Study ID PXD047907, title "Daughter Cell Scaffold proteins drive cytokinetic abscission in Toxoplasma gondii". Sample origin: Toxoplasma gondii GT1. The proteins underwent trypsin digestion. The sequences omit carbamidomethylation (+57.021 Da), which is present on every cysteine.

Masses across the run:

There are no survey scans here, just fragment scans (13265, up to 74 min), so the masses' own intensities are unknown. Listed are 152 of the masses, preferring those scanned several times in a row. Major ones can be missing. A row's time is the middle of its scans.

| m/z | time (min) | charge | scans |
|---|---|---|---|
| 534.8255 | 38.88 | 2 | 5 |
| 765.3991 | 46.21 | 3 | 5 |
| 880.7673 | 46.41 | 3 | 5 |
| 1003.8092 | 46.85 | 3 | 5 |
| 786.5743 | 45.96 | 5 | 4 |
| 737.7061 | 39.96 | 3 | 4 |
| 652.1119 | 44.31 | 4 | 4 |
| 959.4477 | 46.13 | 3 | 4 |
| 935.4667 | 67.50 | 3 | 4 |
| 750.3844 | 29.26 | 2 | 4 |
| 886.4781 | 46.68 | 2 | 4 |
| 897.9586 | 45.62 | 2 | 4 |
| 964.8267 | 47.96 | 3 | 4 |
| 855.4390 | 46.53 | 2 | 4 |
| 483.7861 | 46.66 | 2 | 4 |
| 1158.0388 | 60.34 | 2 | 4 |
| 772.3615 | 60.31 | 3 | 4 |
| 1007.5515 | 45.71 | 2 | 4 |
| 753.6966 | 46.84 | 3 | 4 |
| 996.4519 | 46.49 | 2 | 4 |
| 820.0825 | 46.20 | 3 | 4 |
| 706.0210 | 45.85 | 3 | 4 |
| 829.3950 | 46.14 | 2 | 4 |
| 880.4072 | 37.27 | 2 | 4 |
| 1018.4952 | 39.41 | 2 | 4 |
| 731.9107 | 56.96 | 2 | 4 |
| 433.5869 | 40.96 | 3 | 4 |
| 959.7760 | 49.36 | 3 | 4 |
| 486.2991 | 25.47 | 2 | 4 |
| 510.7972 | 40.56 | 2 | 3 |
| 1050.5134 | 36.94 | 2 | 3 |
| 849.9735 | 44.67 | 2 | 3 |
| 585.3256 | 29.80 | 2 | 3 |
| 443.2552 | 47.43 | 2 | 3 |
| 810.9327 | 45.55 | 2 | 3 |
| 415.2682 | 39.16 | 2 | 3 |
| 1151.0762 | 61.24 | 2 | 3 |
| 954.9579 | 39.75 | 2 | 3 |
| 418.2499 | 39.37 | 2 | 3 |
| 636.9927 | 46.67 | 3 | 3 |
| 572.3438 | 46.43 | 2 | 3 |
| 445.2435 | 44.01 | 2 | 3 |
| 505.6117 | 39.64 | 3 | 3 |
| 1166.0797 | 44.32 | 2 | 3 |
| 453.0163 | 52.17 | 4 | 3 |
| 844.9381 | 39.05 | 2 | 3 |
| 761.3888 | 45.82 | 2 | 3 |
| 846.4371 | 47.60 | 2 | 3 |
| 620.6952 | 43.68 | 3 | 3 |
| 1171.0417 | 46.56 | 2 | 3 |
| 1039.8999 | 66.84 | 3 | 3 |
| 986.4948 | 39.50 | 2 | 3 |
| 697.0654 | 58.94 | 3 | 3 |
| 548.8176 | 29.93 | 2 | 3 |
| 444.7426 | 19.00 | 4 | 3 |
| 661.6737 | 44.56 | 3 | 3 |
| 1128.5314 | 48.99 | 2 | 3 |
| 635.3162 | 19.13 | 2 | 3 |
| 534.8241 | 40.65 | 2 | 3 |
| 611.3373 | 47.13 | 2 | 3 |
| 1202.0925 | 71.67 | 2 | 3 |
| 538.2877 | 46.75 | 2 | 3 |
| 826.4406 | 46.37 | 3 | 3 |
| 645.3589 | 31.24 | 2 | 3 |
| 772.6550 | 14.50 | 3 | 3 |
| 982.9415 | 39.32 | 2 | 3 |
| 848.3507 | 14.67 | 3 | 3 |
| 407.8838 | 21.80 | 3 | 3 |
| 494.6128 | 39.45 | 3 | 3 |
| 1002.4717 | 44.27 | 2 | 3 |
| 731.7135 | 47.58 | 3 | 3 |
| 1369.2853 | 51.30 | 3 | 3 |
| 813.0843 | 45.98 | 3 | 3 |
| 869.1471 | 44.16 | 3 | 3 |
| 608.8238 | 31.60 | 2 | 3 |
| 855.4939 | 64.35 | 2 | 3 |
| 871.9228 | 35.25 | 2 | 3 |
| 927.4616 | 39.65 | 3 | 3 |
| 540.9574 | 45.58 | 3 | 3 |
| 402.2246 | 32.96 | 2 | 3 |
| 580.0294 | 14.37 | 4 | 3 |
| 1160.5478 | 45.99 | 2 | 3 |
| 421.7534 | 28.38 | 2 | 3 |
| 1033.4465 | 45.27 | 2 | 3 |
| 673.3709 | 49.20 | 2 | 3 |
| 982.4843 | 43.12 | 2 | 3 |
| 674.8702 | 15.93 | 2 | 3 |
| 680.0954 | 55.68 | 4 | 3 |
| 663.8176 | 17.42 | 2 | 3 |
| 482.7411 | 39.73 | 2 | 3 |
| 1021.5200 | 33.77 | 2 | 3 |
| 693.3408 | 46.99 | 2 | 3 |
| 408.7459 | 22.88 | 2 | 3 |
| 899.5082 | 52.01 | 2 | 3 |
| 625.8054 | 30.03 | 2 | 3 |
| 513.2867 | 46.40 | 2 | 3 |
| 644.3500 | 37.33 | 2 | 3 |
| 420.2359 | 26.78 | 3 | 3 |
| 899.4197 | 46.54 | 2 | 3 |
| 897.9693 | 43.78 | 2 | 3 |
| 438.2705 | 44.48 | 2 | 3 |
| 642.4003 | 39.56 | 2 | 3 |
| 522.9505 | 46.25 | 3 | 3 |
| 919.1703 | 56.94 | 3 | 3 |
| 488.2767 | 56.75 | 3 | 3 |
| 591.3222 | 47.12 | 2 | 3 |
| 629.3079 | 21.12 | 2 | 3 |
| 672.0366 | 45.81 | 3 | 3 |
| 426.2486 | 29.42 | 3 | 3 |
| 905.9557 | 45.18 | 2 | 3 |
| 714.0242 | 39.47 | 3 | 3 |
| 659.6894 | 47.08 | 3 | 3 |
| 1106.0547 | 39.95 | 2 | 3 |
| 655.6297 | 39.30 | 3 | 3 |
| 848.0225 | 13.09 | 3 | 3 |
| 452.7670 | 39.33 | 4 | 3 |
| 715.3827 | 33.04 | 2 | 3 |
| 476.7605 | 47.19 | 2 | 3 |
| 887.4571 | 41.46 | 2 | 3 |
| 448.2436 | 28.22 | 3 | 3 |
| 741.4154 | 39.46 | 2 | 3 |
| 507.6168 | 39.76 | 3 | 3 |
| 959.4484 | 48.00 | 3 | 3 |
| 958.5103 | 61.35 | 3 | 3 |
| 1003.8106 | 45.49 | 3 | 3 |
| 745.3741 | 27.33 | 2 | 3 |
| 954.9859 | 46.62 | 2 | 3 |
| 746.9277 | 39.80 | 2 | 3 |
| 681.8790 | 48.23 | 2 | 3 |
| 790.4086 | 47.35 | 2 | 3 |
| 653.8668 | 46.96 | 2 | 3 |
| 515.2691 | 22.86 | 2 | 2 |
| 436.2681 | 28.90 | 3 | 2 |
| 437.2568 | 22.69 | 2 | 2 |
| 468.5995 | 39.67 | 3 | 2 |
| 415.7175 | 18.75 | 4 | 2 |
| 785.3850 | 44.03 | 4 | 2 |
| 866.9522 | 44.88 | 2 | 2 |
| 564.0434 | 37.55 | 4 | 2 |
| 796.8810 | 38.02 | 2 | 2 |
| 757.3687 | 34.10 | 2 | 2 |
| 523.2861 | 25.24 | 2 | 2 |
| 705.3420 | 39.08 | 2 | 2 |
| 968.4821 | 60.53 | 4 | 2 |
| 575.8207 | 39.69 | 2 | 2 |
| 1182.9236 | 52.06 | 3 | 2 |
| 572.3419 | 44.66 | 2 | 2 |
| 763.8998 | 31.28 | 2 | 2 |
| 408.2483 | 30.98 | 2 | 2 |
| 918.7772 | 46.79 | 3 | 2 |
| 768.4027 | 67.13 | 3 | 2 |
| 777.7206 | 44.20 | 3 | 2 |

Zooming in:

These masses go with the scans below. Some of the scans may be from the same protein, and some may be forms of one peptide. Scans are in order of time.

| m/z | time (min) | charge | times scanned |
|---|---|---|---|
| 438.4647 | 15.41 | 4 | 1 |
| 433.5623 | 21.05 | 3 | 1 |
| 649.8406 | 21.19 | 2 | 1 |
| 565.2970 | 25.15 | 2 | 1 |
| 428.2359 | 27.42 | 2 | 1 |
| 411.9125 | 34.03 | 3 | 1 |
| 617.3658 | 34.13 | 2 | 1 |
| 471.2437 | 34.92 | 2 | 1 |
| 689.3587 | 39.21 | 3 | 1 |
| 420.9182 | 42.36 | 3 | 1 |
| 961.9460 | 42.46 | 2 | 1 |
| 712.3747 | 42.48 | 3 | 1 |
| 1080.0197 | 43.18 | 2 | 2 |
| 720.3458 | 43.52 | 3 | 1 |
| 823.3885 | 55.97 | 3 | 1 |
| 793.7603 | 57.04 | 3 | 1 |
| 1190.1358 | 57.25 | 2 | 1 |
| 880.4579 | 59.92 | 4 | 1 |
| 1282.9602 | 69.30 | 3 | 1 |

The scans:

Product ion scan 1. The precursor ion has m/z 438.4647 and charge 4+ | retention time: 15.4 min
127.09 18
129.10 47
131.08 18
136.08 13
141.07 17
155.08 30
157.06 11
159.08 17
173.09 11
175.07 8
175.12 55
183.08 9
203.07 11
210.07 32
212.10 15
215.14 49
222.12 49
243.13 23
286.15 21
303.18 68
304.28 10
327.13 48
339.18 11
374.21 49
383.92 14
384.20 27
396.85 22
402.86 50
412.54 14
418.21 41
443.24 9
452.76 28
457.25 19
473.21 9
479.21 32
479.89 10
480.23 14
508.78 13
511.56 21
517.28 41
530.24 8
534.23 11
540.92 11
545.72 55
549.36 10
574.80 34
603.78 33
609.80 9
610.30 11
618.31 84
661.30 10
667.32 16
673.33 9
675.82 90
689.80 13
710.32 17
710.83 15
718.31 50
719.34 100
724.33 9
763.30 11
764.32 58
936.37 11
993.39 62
Peak identities: 719.34 = y12(2+), 675.82 = y11(2+), 618.31 = y10(2+), 175.12 = y1, 215.14 = a2, 517.28 = y8(2+), 574.80 = y9(2+), 452.76 = y7(2+), 243.13 = b2, 457.25 = y4, 667.32 = y11-NH3(2+), 710.83 = y12-NH3(2+), 412.54 = y10(3+), 480.23 = y12(3+) isotope, 136.08 = Imm-Y, 610.30 = y10-NH3(2+) isotope, 479.89 = y12(3+), 609.80 = y10-NH3(2+)
Top hit: LEASDSDEYRKPNAR (very high)
From: Uncharacterized protein (TGGT1_211460, S7VZ49)

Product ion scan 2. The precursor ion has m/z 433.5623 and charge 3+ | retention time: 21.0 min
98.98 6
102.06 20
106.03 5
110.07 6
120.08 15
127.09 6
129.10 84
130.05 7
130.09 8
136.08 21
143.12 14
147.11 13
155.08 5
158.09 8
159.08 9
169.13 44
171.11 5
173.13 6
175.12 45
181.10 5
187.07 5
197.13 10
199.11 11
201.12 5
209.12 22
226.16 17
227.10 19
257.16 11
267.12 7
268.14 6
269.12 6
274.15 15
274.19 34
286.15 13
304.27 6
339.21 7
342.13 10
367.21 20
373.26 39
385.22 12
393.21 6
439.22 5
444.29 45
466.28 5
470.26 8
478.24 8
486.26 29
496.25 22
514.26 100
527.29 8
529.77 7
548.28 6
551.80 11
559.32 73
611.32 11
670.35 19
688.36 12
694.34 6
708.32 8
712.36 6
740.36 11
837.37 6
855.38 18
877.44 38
Peak identities: 514.26 = b4, 559.32 = y5, 444.29 = y4, 175.12 = y1, 373.26 = y3, 274.19 = y2, 486.26 = a4, 496.25 = b4-H2O, 102.06 = a1, 367.21 = b3-H2O, 227.10 = int. EP, 670.35 = y6-H2O, 855.38 = b7, 143.12 = int. AV-CO, 286.15 = b2, 385.22 = b3, 688.36 = y6, 611.32 = b5, 257.16 = y2-NH3, 740.36 = b6, 199.11 = int. EP-CO, 342.13 = int. PED, 159.08 = int. DA-CO, 158.09 = y1-NH3, 837.37 = b7-H2O, 269.12 = b2-NH3, 268.14 = b2-H2O, 712.36 = a6, 393.21 = y7(2+), 187.07 = int. DA, 171.11 = int. AV
Top hit: ERVEPEDAVVR (very high)
From: Rhoptry kinase family protein ROP40 (Incomplete catalytic triad) (TGGT1_291960, S7UNX9)

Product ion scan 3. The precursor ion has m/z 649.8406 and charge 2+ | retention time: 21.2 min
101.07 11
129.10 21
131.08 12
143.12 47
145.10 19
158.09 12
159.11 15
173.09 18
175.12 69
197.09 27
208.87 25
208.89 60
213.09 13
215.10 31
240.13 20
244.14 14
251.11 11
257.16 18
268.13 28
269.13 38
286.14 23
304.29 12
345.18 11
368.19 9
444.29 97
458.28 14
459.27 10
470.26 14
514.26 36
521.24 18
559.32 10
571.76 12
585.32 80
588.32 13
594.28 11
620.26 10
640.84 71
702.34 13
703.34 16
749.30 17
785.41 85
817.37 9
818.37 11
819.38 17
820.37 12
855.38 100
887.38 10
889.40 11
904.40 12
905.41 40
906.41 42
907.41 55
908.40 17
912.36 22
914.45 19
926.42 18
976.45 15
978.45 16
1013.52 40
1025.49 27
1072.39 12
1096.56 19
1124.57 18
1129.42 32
Same neutral mass as scan 2, in a different charge state and at about the same time. Recurring here: that scan's b4, b7, y1, y4 and y5.
Peak identities: 855.38 = b7, 444.29 = y4, 785.41 = y7, 585.32 = y10(2+), 640.84 = prec-H2O(2+), 175.12 = y1, 1013.52 = y9, 269.13 = b2-NH3, 514.26 = b4, 1025.49 = b9, 914.45 = y8, 926.42 = b8, 257.16 = y2-NH3, 908.40 = b8-H2O, 158.09 = y1-NH3, 559.32 = y5, 368.19 = b3-NH3
Top hit: ERVEPEDAVVR (very high)
From: Rhoptry kinase family protein ROP40 (Incomplete catalytic triad) (TGGT1_291960, S7UNX9)

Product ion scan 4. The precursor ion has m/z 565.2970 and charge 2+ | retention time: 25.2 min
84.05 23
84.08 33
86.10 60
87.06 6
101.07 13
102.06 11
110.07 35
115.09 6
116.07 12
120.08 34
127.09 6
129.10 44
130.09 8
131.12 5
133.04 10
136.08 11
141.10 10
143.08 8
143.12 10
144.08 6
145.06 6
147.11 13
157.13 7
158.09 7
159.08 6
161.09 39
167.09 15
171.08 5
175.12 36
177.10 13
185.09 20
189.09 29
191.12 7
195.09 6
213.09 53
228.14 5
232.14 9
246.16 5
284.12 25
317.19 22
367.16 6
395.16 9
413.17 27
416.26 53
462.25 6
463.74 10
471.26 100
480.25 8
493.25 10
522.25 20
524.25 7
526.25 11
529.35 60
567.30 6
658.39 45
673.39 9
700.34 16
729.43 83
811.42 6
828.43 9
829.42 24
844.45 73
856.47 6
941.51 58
Peak identities: 471.26 = y9(2+), 729.43 = y7, 844.45 = y8, 529.35 = y5, 86.10 = Imm-L/I, 941.51 = y9, 213.09 = int. PD, 416.26 = y4, 658.39 = y6, 161.09 = a2, 175.12 = y1, 189.09 = b2, 413.17 = int. PDAE, 284.12 = int. PDA, 84.05 = Imm-E-H2O, 317.19 = y3, 185.09 = int. SP, 526.25 = int. PDAEI, 102.06 = Imm-E, 143.08 = int. AA, 158.09 = y1-NH3, 462.25 = y9-H2O(2+), 115.09 = int. AA-CO, 171.08 = b2-H2O, 246.16 = y2
Top hit: TSPDAEIVAAR (very high)
From: Putative autophagy-related protein 3 atg3 (TGGT1_236110, S7URH8)

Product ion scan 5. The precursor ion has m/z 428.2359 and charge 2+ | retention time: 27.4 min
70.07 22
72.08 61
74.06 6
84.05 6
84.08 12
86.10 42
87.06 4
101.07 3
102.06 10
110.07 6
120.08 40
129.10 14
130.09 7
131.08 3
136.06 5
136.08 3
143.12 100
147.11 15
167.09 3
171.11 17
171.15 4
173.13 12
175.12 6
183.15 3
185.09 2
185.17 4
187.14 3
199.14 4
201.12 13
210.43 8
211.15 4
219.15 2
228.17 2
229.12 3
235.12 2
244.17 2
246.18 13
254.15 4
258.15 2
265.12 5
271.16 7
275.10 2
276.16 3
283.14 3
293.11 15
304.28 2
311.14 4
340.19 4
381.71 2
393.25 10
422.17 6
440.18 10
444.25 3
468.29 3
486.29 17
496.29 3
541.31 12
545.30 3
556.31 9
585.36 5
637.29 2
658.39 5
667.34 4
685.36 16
Peak identities: 143.12 = a2, 72.08 = Imm-V, 120.08 = Imm-F, 171.11 = b2, 685.36 = y5, 147.11 = y1, 293.11 = int. EY, 129.10 = y1-H2O, 201.12 = int. VE-CO, 246.18 = y2, 84.08 = Imm-K-NH3, 102.06 = Imm-E, 440.18 = int. EYF, 393.25 = y3, 556.31 = y4, 130.09 = y1-NH3, 84.05 = Imm-E-H2O, 422.17 = int. EYF-H2O, 265.12 = int. EY-CO, 667.34 = y5-H2O, 311.14 = int. YF, 136.08 = Imm-Y, 283.14 = int. YF-CO, 229.12 = int. VE, 275.10 = int. EY-H2O, 228.17 = y2-H2O
Top hit: AVEYFVK (very high)
From: Rhoptry kinase family protein ROP40 (Incomplete catalytic triad) (TGGT1_291960, S7UNX9)

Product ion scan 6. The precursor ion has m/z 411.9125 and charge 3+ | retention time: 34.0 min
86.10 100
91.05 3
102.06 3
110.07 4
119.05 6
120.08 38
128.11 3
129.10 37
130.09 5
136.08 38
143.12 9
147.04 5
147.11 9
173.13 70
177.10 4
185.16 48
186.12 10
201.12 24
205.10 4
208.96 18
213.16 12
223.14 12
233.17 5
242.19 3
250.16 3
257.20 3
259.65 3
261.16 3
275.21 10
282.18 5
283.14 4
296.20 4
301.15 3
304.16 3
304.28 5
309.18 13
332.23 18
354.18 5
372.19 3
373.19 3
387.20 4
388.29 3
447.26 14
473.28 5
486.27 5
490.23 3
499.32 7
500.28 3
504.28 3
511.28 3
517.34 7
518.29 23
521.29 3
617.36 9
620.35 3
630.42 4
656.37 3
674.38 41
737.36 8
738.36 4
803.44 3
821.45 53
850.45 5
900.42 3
Peak identities: 86.10 = Imm-L/I, 173.13 = int. LS-CO, 821.45 = y8, 185.16 = a2, 674.38 = y7, 120.08 = Imm-F, 129.10 = y1-H2O, 201.12 = int. LS, 518.29 = y5, 332.23 = y3, 447.26 = y4, 309.18 = y6(2+), 213.16 = b2, 275.21 = y2, 186.12 = int. GK, 617.36 = b6, 147.11 = y1, 130.09 = y1-NH3, 282.18 = b3-H2O, 233.17 = int. IF-CO, 205.10 = int. FG, 177.10 = int. FG-CO, 803.44 = y8-H2O, 656.37 = y7-H2O, 304.16 = int. FGV, 301.15 = int. DGK, 511.28 = y10(2+), 257.20 = y2-H2O, 372.19 = int. ADGK, 259.65 = y5(2+), 261.16 = int. IF, 500.28 = y5-H2O
Top hit: VLSIFGVADGKK (very high)
From: Rhoptry kinase family protein ROP40 (Incomplete catalytic triad) (TGGT1_291960, S7UNX9)
Probably co-isolated: YGINHVTDLIEIKK, 4+, precursor 411.49. Ions: 388.29 = y3, 517.34 = y4, 630.42 = y5, 900.42 = b8

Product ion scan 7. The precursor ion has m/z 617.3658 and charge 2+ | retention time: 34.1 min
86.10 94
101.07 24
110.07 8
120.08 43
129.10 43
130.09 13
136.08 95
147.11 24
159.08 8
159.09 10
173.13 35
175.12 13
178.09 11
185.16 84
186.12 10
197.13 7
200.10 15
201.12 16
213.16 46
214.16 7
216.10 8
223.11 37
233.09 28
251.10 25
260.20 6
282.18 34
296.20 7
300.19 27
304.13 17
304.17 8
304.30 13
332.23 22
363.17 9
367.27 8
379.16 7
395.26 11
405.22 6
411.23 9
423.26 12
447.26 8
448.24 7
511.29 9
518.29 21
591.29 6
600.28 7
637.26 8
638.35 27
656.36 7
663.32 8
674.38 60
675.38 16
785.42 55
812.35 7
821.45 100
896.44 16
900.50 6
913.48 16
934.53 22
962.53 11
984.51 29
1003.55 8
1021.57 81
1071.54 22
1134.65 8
Same neutral mass as scan 6, at another charge and at about the same time. The peaks in common include scan 6's b2, y1, y3, y4, y5, y7, y8 and y10(2+).
Peak identities: 821.45 = y8, 86.10 = Imm-L/I, 185.16 = a2, 1021.57 = y10, 674.38 = y7, 213.16 = b2, 129.10 = y1-H2O, 120.08 = Imm-F, 173.13 = int. LS-CO, 282.18 = b3-H2O, 300.19 = b3, 147.11 = y1, 332.23 = y3, 934.53 = y9, 518.29 = y5, 201.12 = int. LS, 130.09 = y1-NH3, 395.26 = b4-H2O, 186.12 = int. GK, 511.29 = y10(2+), 411.23 = y8(2+), 447.26 = y4, 304.17 = int. FGV, 1134.65 = y11, 405.22 = int. SIFG
Top hit: VLSIFGVADGKK (very high)
From: Rhoptry kinase family protein ROP40 (Incomplete catalytic triad) (TGGT1_291960, S7UNX9)
Probably co-isolated: YSAQFSQYIK, 2+, precursor 617.81. Ions: 251.10 = b2, 260.20 = y2, 423.26 = y3, 638.35 = y5, 785.42 = y6, 812.35 = b7, 913.48 = y7, 984.51 = y8

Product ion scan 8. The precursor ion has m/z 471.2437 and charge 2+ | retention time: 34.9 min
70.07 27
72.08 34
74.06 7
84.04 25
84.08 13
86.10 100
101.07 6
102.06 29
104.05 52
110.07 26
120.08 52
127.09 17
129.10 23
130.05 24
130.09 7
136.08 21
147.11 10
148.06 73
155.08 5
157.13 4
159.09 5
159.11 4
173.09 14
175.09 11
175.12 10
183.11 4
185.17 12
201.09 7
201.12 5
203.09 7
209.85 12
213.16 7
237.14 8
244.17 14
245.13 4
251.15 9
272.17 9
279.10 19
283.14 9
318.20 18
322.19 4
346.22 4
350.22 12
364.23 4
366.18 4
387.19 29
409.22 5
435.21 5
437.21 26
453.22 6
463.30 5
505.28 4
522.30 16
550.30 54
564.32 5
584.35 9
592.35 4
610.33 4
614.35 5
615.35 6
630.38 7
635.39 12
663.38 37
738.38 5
Peak identities: 86.10 = Imm-L/I, 148.06 = y1, 550.30 = b5, 104.05 = Imm-M, 663.38 = b6, 72.08 = Imm-V, 102.06 = Imm-E, 110.07 = Imm-H, 437.21 = b4, 84.04 = Imm-E-H2O, 130.05 = y1-H2O, 279.10 = y2, 522.30 = a5, 173.09 = a2, 350.22 = int. VHL, 635.39 = a6, 251.15 = int. HL, 237.14 = int. VH, 201.09 = b2, 409.22 = a4, 463.30 = int. VHLL, 364.23 = int. HLL, 366.18 = int. EVH, 245.13 = int. LM
Top hit: AEVHLLME (very high)
From: Rhoptry kinase family protein ROP40 (Incomplete catalytic triad) (TGGT1_291960, S7UNX9)

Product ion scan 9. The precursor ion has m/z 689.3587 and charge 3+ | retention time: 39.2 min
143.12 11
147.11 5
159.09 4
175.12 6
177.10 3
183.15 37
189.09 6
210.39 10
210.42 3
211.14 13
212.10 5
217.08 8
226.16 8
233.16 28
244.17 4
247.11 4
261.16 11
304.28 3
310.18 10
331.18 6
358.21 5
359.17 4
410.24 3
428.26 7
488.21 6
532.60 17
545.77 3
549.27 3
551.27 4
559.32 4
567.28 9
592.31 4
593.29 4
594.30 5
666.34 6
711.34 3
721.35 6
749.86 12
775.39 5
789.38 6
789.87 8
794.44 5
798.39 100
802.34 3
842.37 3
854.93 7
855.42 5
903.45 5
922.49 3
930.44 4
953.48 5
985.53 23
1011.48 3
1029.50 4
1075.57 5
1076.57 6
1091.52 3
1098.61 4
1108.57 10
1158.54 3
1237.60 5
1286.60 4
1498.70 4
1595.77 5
Peak identities: 798.39 = y14(2+), 183.15 = int. PL-CO, 233.16 = a2, 211.14 = int. PL, 749.86 = y13(2+), 261.16 = b2, 1108.57 = y9, 310.18 = y2, 567.28 = y4, 789.87 = y14-NH3(2+), 854.93 = y15(2+), 488.21 = int. PGGFE, 666.34 = y5, 721.35 = y12(2+), 789.38 = y14-H2O(2+), 212.10 = int. PGG, 1237.60 = y10, 794.44 = y6, 903.45 = y16(2+), 147.11 = y1, 1595.77 = y14, 358.21 = b3, 1498.70 = y13, 359.17 = int. PGGF, 922.49 = y7, 545.77 = y9-H2O(2+), 549.27 = y4-H2O, 1091.52 = y9-NH3
Top hit: IFPLPGGFEGEQKVEQYK (very high)
From: Rhoptry kinase family protein ROP40 (Incomplete catalytic triad) (TGGT1_291960, S7UNX9)

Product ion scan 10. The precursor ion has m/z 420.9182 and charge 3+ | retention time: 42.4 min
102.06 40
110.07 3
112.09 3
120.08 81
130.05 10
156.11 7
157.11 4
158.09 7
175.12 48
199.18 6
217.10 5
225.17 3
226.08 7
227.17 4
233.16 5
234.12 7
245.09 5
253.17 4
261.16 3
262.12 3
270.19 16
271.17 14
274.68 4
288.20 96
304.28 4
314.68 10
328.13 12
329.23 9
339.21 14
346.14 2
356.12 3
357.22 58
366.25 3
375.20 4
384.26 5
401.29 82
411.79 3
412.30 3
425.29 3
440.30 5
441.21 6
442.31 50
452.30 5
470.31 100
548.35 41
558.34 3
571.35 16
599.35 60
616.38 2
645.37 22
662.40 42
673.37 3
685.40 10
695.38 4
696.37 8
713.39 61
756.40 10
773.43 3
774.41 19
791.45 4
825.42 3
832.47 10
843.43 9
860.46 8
Peak identities: 470.31 = b4, 288.20 = y2, 401.29 = y3, 120.08 = Imm-F, 713.39 = b6, 599.35 = b5, 357.22 = b3, 442.31 = a4, 175.12 = y1, 662.40 = y5, 548.35 = y4, 102.06 = Imm-E, 645.37 = y5-NH3, 774.41 = y6-NH3, 571.35 = a5, 270.19 = b2, 271.17 = y2-NH3, 339.21 = b3-H2O, 685.40 = a6, 832.47 = a7, 329.23 = a3, 843.43 = b7-NH3, 860.46 = b7, 696.37 = b6-NH3, 234.12 = int. NF-CO, 158.09 = y1-NH3, 199.18 = int. LL-CO, 233.16 = int. FL-CO, 452.30 = b4-H2O, 384.26 = y3-NH3, 375.20 = int. NFL, 695.38 = b6-H2O, 227.17 = int. LL, 157.11 = y1-H2O, 253.17 = b2-NH3, 274.68 = y4(2+), 112.09 = Imm-R-NH3, 262.12 = int. NF, 261.16 = int. FL, 773.43 = y6-H2O
Top hit: RLSLENFLLR (very high)
From: Rhoptry kinase family protein ROP40 (Incomplete catalytic triad) (TGGT1_291960, S7UNX9)

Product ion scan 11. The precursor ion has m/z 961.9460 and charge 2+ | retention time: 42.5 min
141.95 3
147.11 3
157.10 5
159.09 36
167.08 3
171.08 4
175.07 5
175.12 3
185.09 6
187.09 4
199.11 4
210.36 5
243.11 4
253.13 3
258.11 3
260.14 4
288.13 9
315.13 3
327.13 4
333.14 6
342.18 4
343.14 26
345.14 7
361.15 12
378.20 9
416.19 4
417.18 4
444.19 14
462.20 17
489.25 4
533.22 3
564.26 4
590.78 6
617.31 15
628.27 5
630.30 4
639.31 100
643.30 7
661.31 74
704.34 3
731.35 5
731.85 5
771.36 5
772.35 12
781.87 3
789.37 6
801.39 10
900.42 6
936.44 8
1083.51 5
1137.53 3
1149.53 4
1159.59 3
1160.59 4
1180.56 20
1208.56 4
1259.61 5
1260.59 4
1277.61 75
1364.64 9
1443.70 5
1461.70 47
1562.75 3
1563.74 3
Peak identities: 639.31 = y12(2+), 1277.61 = y12, 661.31 = y7, 1461.70 = y14, 159.09 = Imm-W, 343.14 = b3-H2O, 1180.56 = y11, 462.20 = b4, 617.31 = int. PPFFQ, 444.19 = b4-H2O, 361.15 = b3, 772.35 = y8-NH3, 288.13 = int. WT, 1364.64 = y13, 378.20 = y4, 936.44 = y9, 643.30 = y7-H2O, 185.09 = int. PS, 590.78 = y11(2+), 789.37 = y8, 771.36 = y8-H2O, 1083.51 = y10, 175.07 = b2, 731.85 = y14(2+) isotope, 1443.70 = y14-H2O, 1259.61 = y12-H2O, 157.10 = int. PS-CO, 628.27 = b6-H2O, 731.35 = y14(2+), 1260.59 = y12-NH3, 260.14 = int. WT-CO, 564.26 = y6, 199.11 = int. TP, 342.18 = int. PPF, 489.25 = int. PPFF, 630.30 = y12-H2O(2+), 1562.75 = y15, 167.08 = int. PS-H2O, 781.87 = y15(2+), 147.11 = y1
Top hit: SSWTPSPPFFQPGEGSSK (very high)
From: Rhoptry kinase family protein ROP40 (Incomplete catalytic triad) (TGGT1_291960, S7UNX9)

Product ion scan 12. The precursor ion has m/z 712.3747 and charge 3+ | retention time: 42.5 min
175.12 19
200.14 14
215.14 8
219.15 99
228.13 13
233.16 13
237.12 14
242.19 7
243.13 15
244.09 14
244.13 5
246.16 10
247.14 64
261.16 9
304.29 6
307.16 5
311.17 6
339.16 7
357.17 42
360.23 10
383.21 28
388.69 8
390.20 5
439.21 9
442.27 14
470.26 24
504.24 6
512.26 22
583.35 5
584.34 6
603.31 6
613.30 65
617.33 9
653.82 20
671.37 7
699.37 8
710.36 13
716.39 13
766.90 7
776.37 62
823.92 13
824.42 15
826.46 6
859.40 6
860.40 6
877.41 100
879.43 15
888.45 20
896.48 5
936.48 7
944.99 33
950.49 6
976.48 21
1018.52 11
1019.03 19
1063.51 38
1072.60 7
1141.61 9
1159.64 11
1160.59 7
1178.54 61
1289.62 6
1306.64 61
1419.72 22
Peak identities: 877.41 = y7, 219.15 = a2, 613.30 = y5, 247.14 = b2, 776.37 = y6, 1178.54 = y10, 1306.64 = y11, 357.17 = int. LEN, 1063.51 = y9, 944.99 = y16(2+), 383.21 = y3, 470.26 = int. LENI, 1419.72 = y12, 512.26 = y4, 976.48 = y8, 888.45 = y15(2+), 653.82 = y11(2+), 1019.03 = y17(2+) isotope, 175.12 = y1, 824.42 = y14(2+) isotope, 243.13 = int. LE, 200.14 = int. NI-CO, 244.09 = int. EN, 710.36 = y12(2+), 823.92 = y14(2+), 228.13 = int. NI, 233.16 = int. FL-CO, 716.39 = b6, 1018.52 = y17(2+), 1159.64 = b10, 360.23 = b3, 246.16 = y2, 1141.61 = b10-H2O, 261.16 = int. FL, 439.21 = y7(2+), 699.37 = b6-NH3, 215.14 = int. LE-CO, 388.69 = y6(2+), 936.48 = b16-H2O(2+), 671.37 = b12-H2O(2+), 339.16 = int. LEN-H2O, 242.19 = int. IK, 1072.60 = b9, 766.90 = y13(2+), 860.40 = y7-H2O isotope, 859.40 = y7-H2O, 603.31 = b5, 504.24 = int. FLEN, 244.13 = int. KD, 307.16 = y5(2+), 390.20 = int. FLE
Top hit: VFLENIIKDSVTYTEHAR (very high)
From: Histone H4 (TGGT1_239260, A0A125YHU3)

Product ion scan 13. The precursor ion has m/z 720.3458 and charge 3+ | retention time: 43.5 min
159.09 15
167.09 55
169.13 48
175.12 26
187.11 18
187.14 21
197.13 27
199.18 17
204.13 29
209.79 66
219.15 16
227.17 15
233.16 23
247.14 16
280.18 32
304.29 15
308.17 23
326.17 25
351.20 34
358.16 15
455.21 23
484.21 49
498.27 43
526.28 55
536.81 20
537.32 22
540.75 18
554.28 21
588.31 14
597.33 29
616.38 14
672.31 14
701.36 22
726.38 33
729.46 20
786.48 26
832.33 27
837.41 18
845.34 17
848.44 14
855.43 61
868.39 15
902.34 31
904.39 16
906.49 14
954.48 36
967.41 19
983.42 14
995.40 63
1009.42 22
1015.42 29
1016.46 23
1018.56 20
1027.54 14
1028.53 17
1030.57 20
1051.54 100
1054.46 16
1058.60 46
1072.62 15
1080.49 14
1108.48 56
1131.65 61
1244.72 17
Peak identities: 1051.54 = y9, 995.40 = b8, 855.43 = y7, 1108.48 = b9, 526.28 = y9(2+), 498.27 = y4, 954.48 = y8, 351.20 = y3, 726.38 = y6, 204.13 = y2, 597.33 = y5, 832.33 = b7, 326.17 = int. PVE, 455.21 = int. PVEE, 554.28 = int. PVEEV, 967.41 = a8, 837.41 = y7-H2O, 187.11 = b2, 358.16 = int. VEE, 1080.49 = a9, 672.31 = b6
Top hit: VSNAYHCYLPVEEVFFGK (very high)
From: Rhoptry kinase family protein ROP40 (Incomplete catalytic triad) (TGGT1_291960, S7UNX9)

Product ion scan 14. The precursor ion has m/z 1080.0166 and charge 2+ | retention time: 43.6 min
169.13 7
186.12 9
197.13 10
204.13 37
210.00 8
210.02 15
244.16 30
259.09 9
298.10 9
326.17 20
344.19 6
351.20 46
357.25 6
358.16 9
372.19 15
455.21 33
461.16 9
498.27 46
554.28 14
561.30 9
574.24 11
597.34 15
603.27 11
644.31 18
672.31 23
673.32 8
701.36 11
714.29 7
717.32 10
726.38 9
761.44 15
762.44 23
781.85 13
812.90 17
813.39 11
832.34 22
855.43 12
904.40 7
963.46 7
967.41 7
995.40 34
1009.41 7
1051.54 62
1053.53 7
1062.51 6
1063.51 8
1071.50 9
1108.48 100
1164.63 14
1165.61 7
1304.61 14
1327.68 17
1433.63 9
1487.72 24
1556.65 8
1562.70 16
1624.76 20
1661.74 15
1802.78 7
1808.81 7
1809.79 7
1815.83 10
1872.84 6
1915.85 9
Same neutral mass as scan 13, at another charge and at about the same time. The peaks in common include scan 13's b9, y2, y3, y4, y5, y6, y7 and y9.
Peak identities: 1108.48 = b9, 1051.54 = y9, 351.20 = y3, 498.27 = y4, 204.13 = y2, 995.40 = b8, 455.21 = int. PVEE, 1487.72 = y12, 672.31 = b6, 832.34 = b7, 326.17 = int. PVE, 1624.76 = y13, 644.31 = a6, 812.90 = y13(2+), 1327.68 = y11, 1562.70 = b13, 372.19 = b4, 1661.74 = b14, 597.34 = y5, 554.28 = int. PVEEV, 1164.63 = y10, 1304.61 = b11, 781.85 = b13(2+), 855.43 = y7, 574.24 = int. HCYL, 603.27 = b10(2+), 197.13 = int. PV, 717.32 = b12(2+), 259.09 = int. EE, 186.12 = y2-H2O, 1071.50 = prec-NH3(2+), 461.16 = int. YHC, 298.10 = int. HC, 358.16 = int. VEE, 1433.63 = b12, 726.38 = y6, 1808.81 = b15, 169.13 = int. PV-CO, 344.19 = a4
Top hit: VSNAYHCYLPVEEVFFGK (very high)
From: Rhoptry kinase family protein ROP40 (Incomplete catalytic triad) (TGGT1_291960, S7UNX9)

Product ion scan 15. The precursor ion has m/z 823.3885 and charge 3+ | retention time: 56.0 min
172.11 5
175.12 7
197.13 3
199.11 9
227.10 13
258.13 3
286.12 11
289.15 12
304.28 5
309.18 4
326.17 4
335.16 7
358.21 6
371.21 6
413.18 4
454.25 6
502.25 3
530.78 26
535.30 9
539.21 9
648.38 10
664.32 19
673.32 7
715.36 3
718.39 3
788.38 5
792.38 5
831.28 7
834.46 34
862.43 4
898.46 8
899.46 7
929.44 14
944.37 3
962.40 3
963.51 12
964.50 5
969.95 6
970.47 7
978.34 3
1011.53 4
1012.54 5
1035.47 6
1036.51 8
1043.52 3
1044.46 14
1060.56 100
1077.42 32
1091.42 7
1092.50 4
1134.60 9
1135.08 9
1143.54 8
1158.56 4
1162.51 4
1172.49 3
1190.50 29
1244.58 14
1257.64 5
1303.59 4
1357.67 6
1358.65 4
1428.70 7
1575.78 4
Peak identities: 664.32 = y5, 1044.46 = y8, 929.44 = y7, 1244.58 = y10, 286.12 = b3, 1143.54 = y9, 175.12 = y1, 1428.70 = y12, 1035.47 = y17(2+), 969.95 = y16(2+), 1357.67 = y11, 788.38 = y13(2+), 792.38 = y6, 1575.78 = y13, 258.13 = a3
Top hit: GPMLMTDFFALTVDHQPFNMR (very high)
From: Rhoptry kinase family protein ROP40 (Incomplete catalytic triad) (TGGT1_291960, S7UNX9)

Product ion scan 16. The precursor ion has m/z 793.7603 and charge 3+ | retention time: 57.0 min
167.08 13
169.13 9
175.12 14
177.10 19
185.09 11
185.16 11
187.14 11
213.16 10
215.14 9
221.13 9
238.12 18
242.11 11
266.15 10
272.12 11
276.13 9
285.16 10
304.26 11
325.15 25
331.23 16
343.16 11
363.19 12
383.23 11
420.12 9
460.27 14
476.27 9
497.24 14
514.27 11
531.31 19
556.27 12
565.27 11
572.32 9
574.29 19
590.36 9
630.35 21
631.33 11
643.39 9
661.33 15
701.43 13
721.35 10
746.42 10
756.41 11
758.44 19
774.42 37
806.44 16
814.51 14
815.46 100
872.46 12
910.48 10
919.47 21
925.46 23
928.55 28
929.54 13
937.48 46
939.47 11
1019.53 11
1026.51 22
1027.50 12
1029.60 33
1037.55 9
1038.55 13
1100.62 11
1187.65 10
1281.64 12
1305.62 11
Peak identities: 815.46 = y8, 937.48 = b8, 774.42 = b7, 1029.60 = y10, 928.55 = y9, 919.47 = b8-H2O, 531.31 = y5, 758.44 = y7, 331.23 = y3, 661.33 = b6, 460.27 = y4, 514.27 = b5, 272.12 = int. AEA, 383.23 = int. PSVV, 1100.62 = y11, 756.41 = b7-H2O, 343.16 = int. PSAS, 285.16 = int. GQV, 1187.65 = y12, 746.42 = a7
Top hit: MPSVVFLYPSASATLGQVAEAIK (very high)
From: Rhoptry kinase family protein ROP40 (Incomplete catalytic triad) (TGGT1_291960, S7UNX9)

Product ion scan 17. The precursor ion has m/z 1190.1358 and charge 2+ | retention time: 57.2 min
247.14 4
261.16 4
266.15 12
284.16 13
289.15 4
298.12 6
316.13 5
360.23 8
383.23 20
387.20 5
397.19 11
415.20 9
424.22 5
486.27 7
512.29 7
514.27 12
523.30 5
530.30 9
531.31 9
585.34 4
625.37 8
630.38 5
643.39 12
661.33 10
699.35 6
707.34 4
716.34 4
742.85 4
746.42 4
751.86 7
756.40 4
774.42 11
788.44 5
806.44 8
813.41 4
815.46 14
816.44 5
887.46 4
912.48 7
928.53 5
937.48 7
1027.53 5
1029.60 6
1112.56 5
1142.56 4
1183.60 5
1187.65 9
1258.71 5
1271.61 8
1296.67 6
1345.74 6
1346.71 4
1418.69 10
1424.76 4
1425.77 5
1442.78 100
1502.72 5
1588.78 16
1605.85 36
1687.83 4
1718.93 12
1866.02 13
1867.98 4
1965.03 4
The same neutral mass as scan 16, at another charge and at about the same time. Recurring here: that scan's b5, b6, b7, b8, y5, y8, y10 and y12.
Peak identities: 1442.78 = y15, 1605.85 = y16, 383.23 = int. PSVV, 815.46 = y8, 1866.02 = y18, 284.16 = int. PSV, 266.15 = int. PSV-H2O, 514.27 = b5, 1718.93 = y17, 774.42 = b7, 397.19 = b4-H2O, 661.33 = b6, 1187.65 = y12, 530.30 = int. PSVVF, 531.31 = y5, 415.20 = b4, 360.23 = int. VFL, 486.27 = a5, 937.48 = b8, 1029.60 = y10, 298.12 = b3-H2O, 1345.74 = y14, 387.20 = a4, 1425.77 = y15-NH3, 1258.71 = y13, 316.13 = b3, 630.38 = y6, 424.22 = int. FLY, 756.40 = b7-H2O, 1424.76 = y15-H2O, 247.14 = int. VF, 585.34 = y12-H2O(2+), 261.16 = int. FL
Top hit: MPSVVFLYPSASATLGQVAEAIK (very high)
From: Rhoptry kinase family protein ROP40 (Incomplete catalytic triad) (TGGT1_291960, S7UNX9)

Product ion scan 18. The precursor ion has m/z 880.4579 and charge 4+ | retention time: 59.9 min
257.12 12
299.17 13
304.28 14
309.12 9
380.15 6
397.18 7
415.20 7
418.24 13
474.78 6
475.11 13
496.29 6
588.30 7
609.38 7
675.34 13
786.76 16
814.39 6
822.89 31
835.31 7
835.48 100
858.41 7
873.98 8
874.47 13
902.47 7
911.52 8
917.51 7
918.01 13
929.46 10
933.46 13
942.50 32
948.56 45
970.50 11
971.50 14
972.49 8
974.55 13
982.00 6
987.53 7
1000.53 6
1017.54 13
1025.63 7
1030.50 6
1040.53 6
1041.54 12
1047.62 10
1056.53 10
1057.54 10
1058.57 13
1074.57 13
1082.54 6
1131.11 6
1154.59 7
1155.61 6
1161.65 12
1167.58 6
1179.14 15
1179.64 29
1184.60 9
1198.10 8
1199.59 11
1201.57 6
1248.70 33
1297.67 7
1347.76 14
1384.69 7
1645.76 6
Peak identities: 835.48 = y7, 948.56 = y8, 1248.70 = y11, 1347.76 = y12, 418.24 = y7(2+), 257.12 = b3, 1047.62 = y9, 1184.60 = y21-NH3(2+), 1384.69 = b13, 609.38 = y5, 1154.59 = y31(3+), 415.20 = b5, 397.18 = b5-H2O, 496.29 = y4, 474.78 = y8(2+)
Top hit: GQASAPFSLFQHLPAEDFDIVSNVLPELALHR (high)
From: RNA polymerase II associated Paf1 complex component PAF1 (TGGT1_249680, S7V079)

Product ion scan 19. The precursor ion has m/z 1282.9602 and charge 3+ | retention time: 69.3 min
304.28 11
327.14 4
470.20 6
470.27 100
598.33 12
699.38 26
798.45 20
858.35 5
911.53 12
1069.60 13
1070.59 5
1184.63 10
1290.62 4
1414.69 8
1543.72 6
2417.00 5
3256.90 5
Peak identities: 470.27 = y4, 699.38 = y6, 798.45 = y7, 1069.60 = y10, 598.33 = y5, 911.53 = y8, 1184.63 = y11
Top hit: GDGVVFLSGFSELVNETEIFYETEDGTLVTQPPTR (low)
From: Rhoptry kinase family protein ROP40 (Incomplete catalytic triad) (TGGT1_291960, S7UNX9), if the peptide is right

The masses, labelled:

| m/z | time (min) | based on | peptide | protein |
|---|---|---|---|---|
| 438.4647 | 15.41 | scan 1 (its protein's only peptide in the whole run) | LEASDSDEYRKPNAR | Uncharacterized protein (S7VZ49) (rests on one peptide) |
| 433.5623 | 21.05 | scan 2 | ERVEPEDAVVR | Rhoptry kinase family protein ROP40 (Incomplete catalytic triad) (S7UNX9) |
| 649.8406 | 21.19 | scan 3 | ERVEPEDAVVR | Rhoptry kinase family protein ROP40 (Incomplete catalytic triad) (S7UNX9) |
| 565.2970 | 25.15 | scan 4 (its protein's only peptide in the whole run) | TSPDAEIVAAR | Putative autophagy-related protein 3 atg3 (S7URH8) (rests on one peptide) |
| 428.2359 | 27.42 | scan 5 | AVEYFVK | Rhoptry kinase family protein ROP40 (Incomplete catalytic triad) (S7UNX9) |
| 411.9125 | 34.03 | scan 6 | VLSIFGVADGKK | Rhoptry kinase family protein ROP40 (Incomplete catalytic triad) (S7UNX9) |
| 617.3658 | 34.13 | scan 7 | VLSIFGVADGKK | Rhoptry kinase family protein ROP40 (Incomplete catalytic triad) (S7UNX9) |
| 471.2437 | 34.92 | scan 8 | AEVHLLME | Rhoptry kinase family protein ROP40 (Incomplete catalytic triad) (S7UNX9) |
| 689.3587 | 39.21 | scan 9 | IFPLPGGFEGEQKVEQYK | Rhoptry kinase family protein ROP40 (Incomplete catalytic triad) (S7UNX9) |
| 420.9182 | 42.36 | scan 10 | RLSLENFLLR | Rhoptry kinase family protein ROP40 (Incomplete catalytic triad) (S7UNX9) |
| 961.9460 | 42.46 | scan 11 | SSWTPSPPFFQPGEGSSK | Rhoptry kinase family protein ROP40 (Incomplete catalytic triad) (S7UNX9) |
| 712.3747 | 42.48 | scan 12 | VFLENIIKDSVTYTEHAR | Histone H4 (A0A125YHU3) |
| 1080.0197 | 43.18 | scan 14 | VSNAYHCYLPVEEVFFGK | Rhoptry kinase family protein ROP40 (Incomplete catalytic triad) (S7UNX9) |
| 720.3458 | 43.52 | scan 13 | VSNAYHCYLPVEEVFFGK | Rhoptry kinase family protein ROP40 (Incomplete catalytic triad) (S7UNX9) |
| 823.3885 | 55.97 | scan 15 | GPMLMTDFFALTVDHQPFNMR | Rhoptry kinase family protein ROP40 (Incomplete catalytic triad) (S7UNX9) |
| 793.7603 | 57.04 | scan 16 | MPSVVFLYPSASATLGQVAEAIK | Rhoptry kinase family protein ROP40 (Incomplete catalytic triad) (S7UNX9) |
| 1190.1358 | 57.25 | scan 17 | MPSVVFLYPSASATLGQVAEAIK | Rhoptry kinase family protein ROP40 (Incomplete catalytic triad) (S7UNX9) |
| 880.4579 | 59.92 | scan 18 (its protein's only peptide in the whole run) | GQASAPFSLFQHLPAEDFDIVSNVLPELALHR | RNA polymerase II associated Paf1 complex component PAF1 (S7V079) (rests on one peptide) |
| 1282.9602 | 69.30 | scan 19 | GDGVVFLSGFSELVNETEIFYETEDGTLVTQPPTR (uncertain) | Rhoptry kinase family protein ROP40 (Incomplete catalytic triad) (S7UNX9), if the peptide is right |

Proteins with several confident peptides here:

- Scans 2, 3, 5, 6, 7, 8, 9, 10, 11, 13, 14, 15, 16 and 17: 10 peptides of Rhoptry kinase family protein ROP40 (Incomplete catalytic triad) (TGGT1_291960, S7UNX9). These scans cover residues 127-137, 163-187, 230-268, 277-306, 319-341, 380-389 and 518-525 of its 525 residues. Scan 19 may belong here too.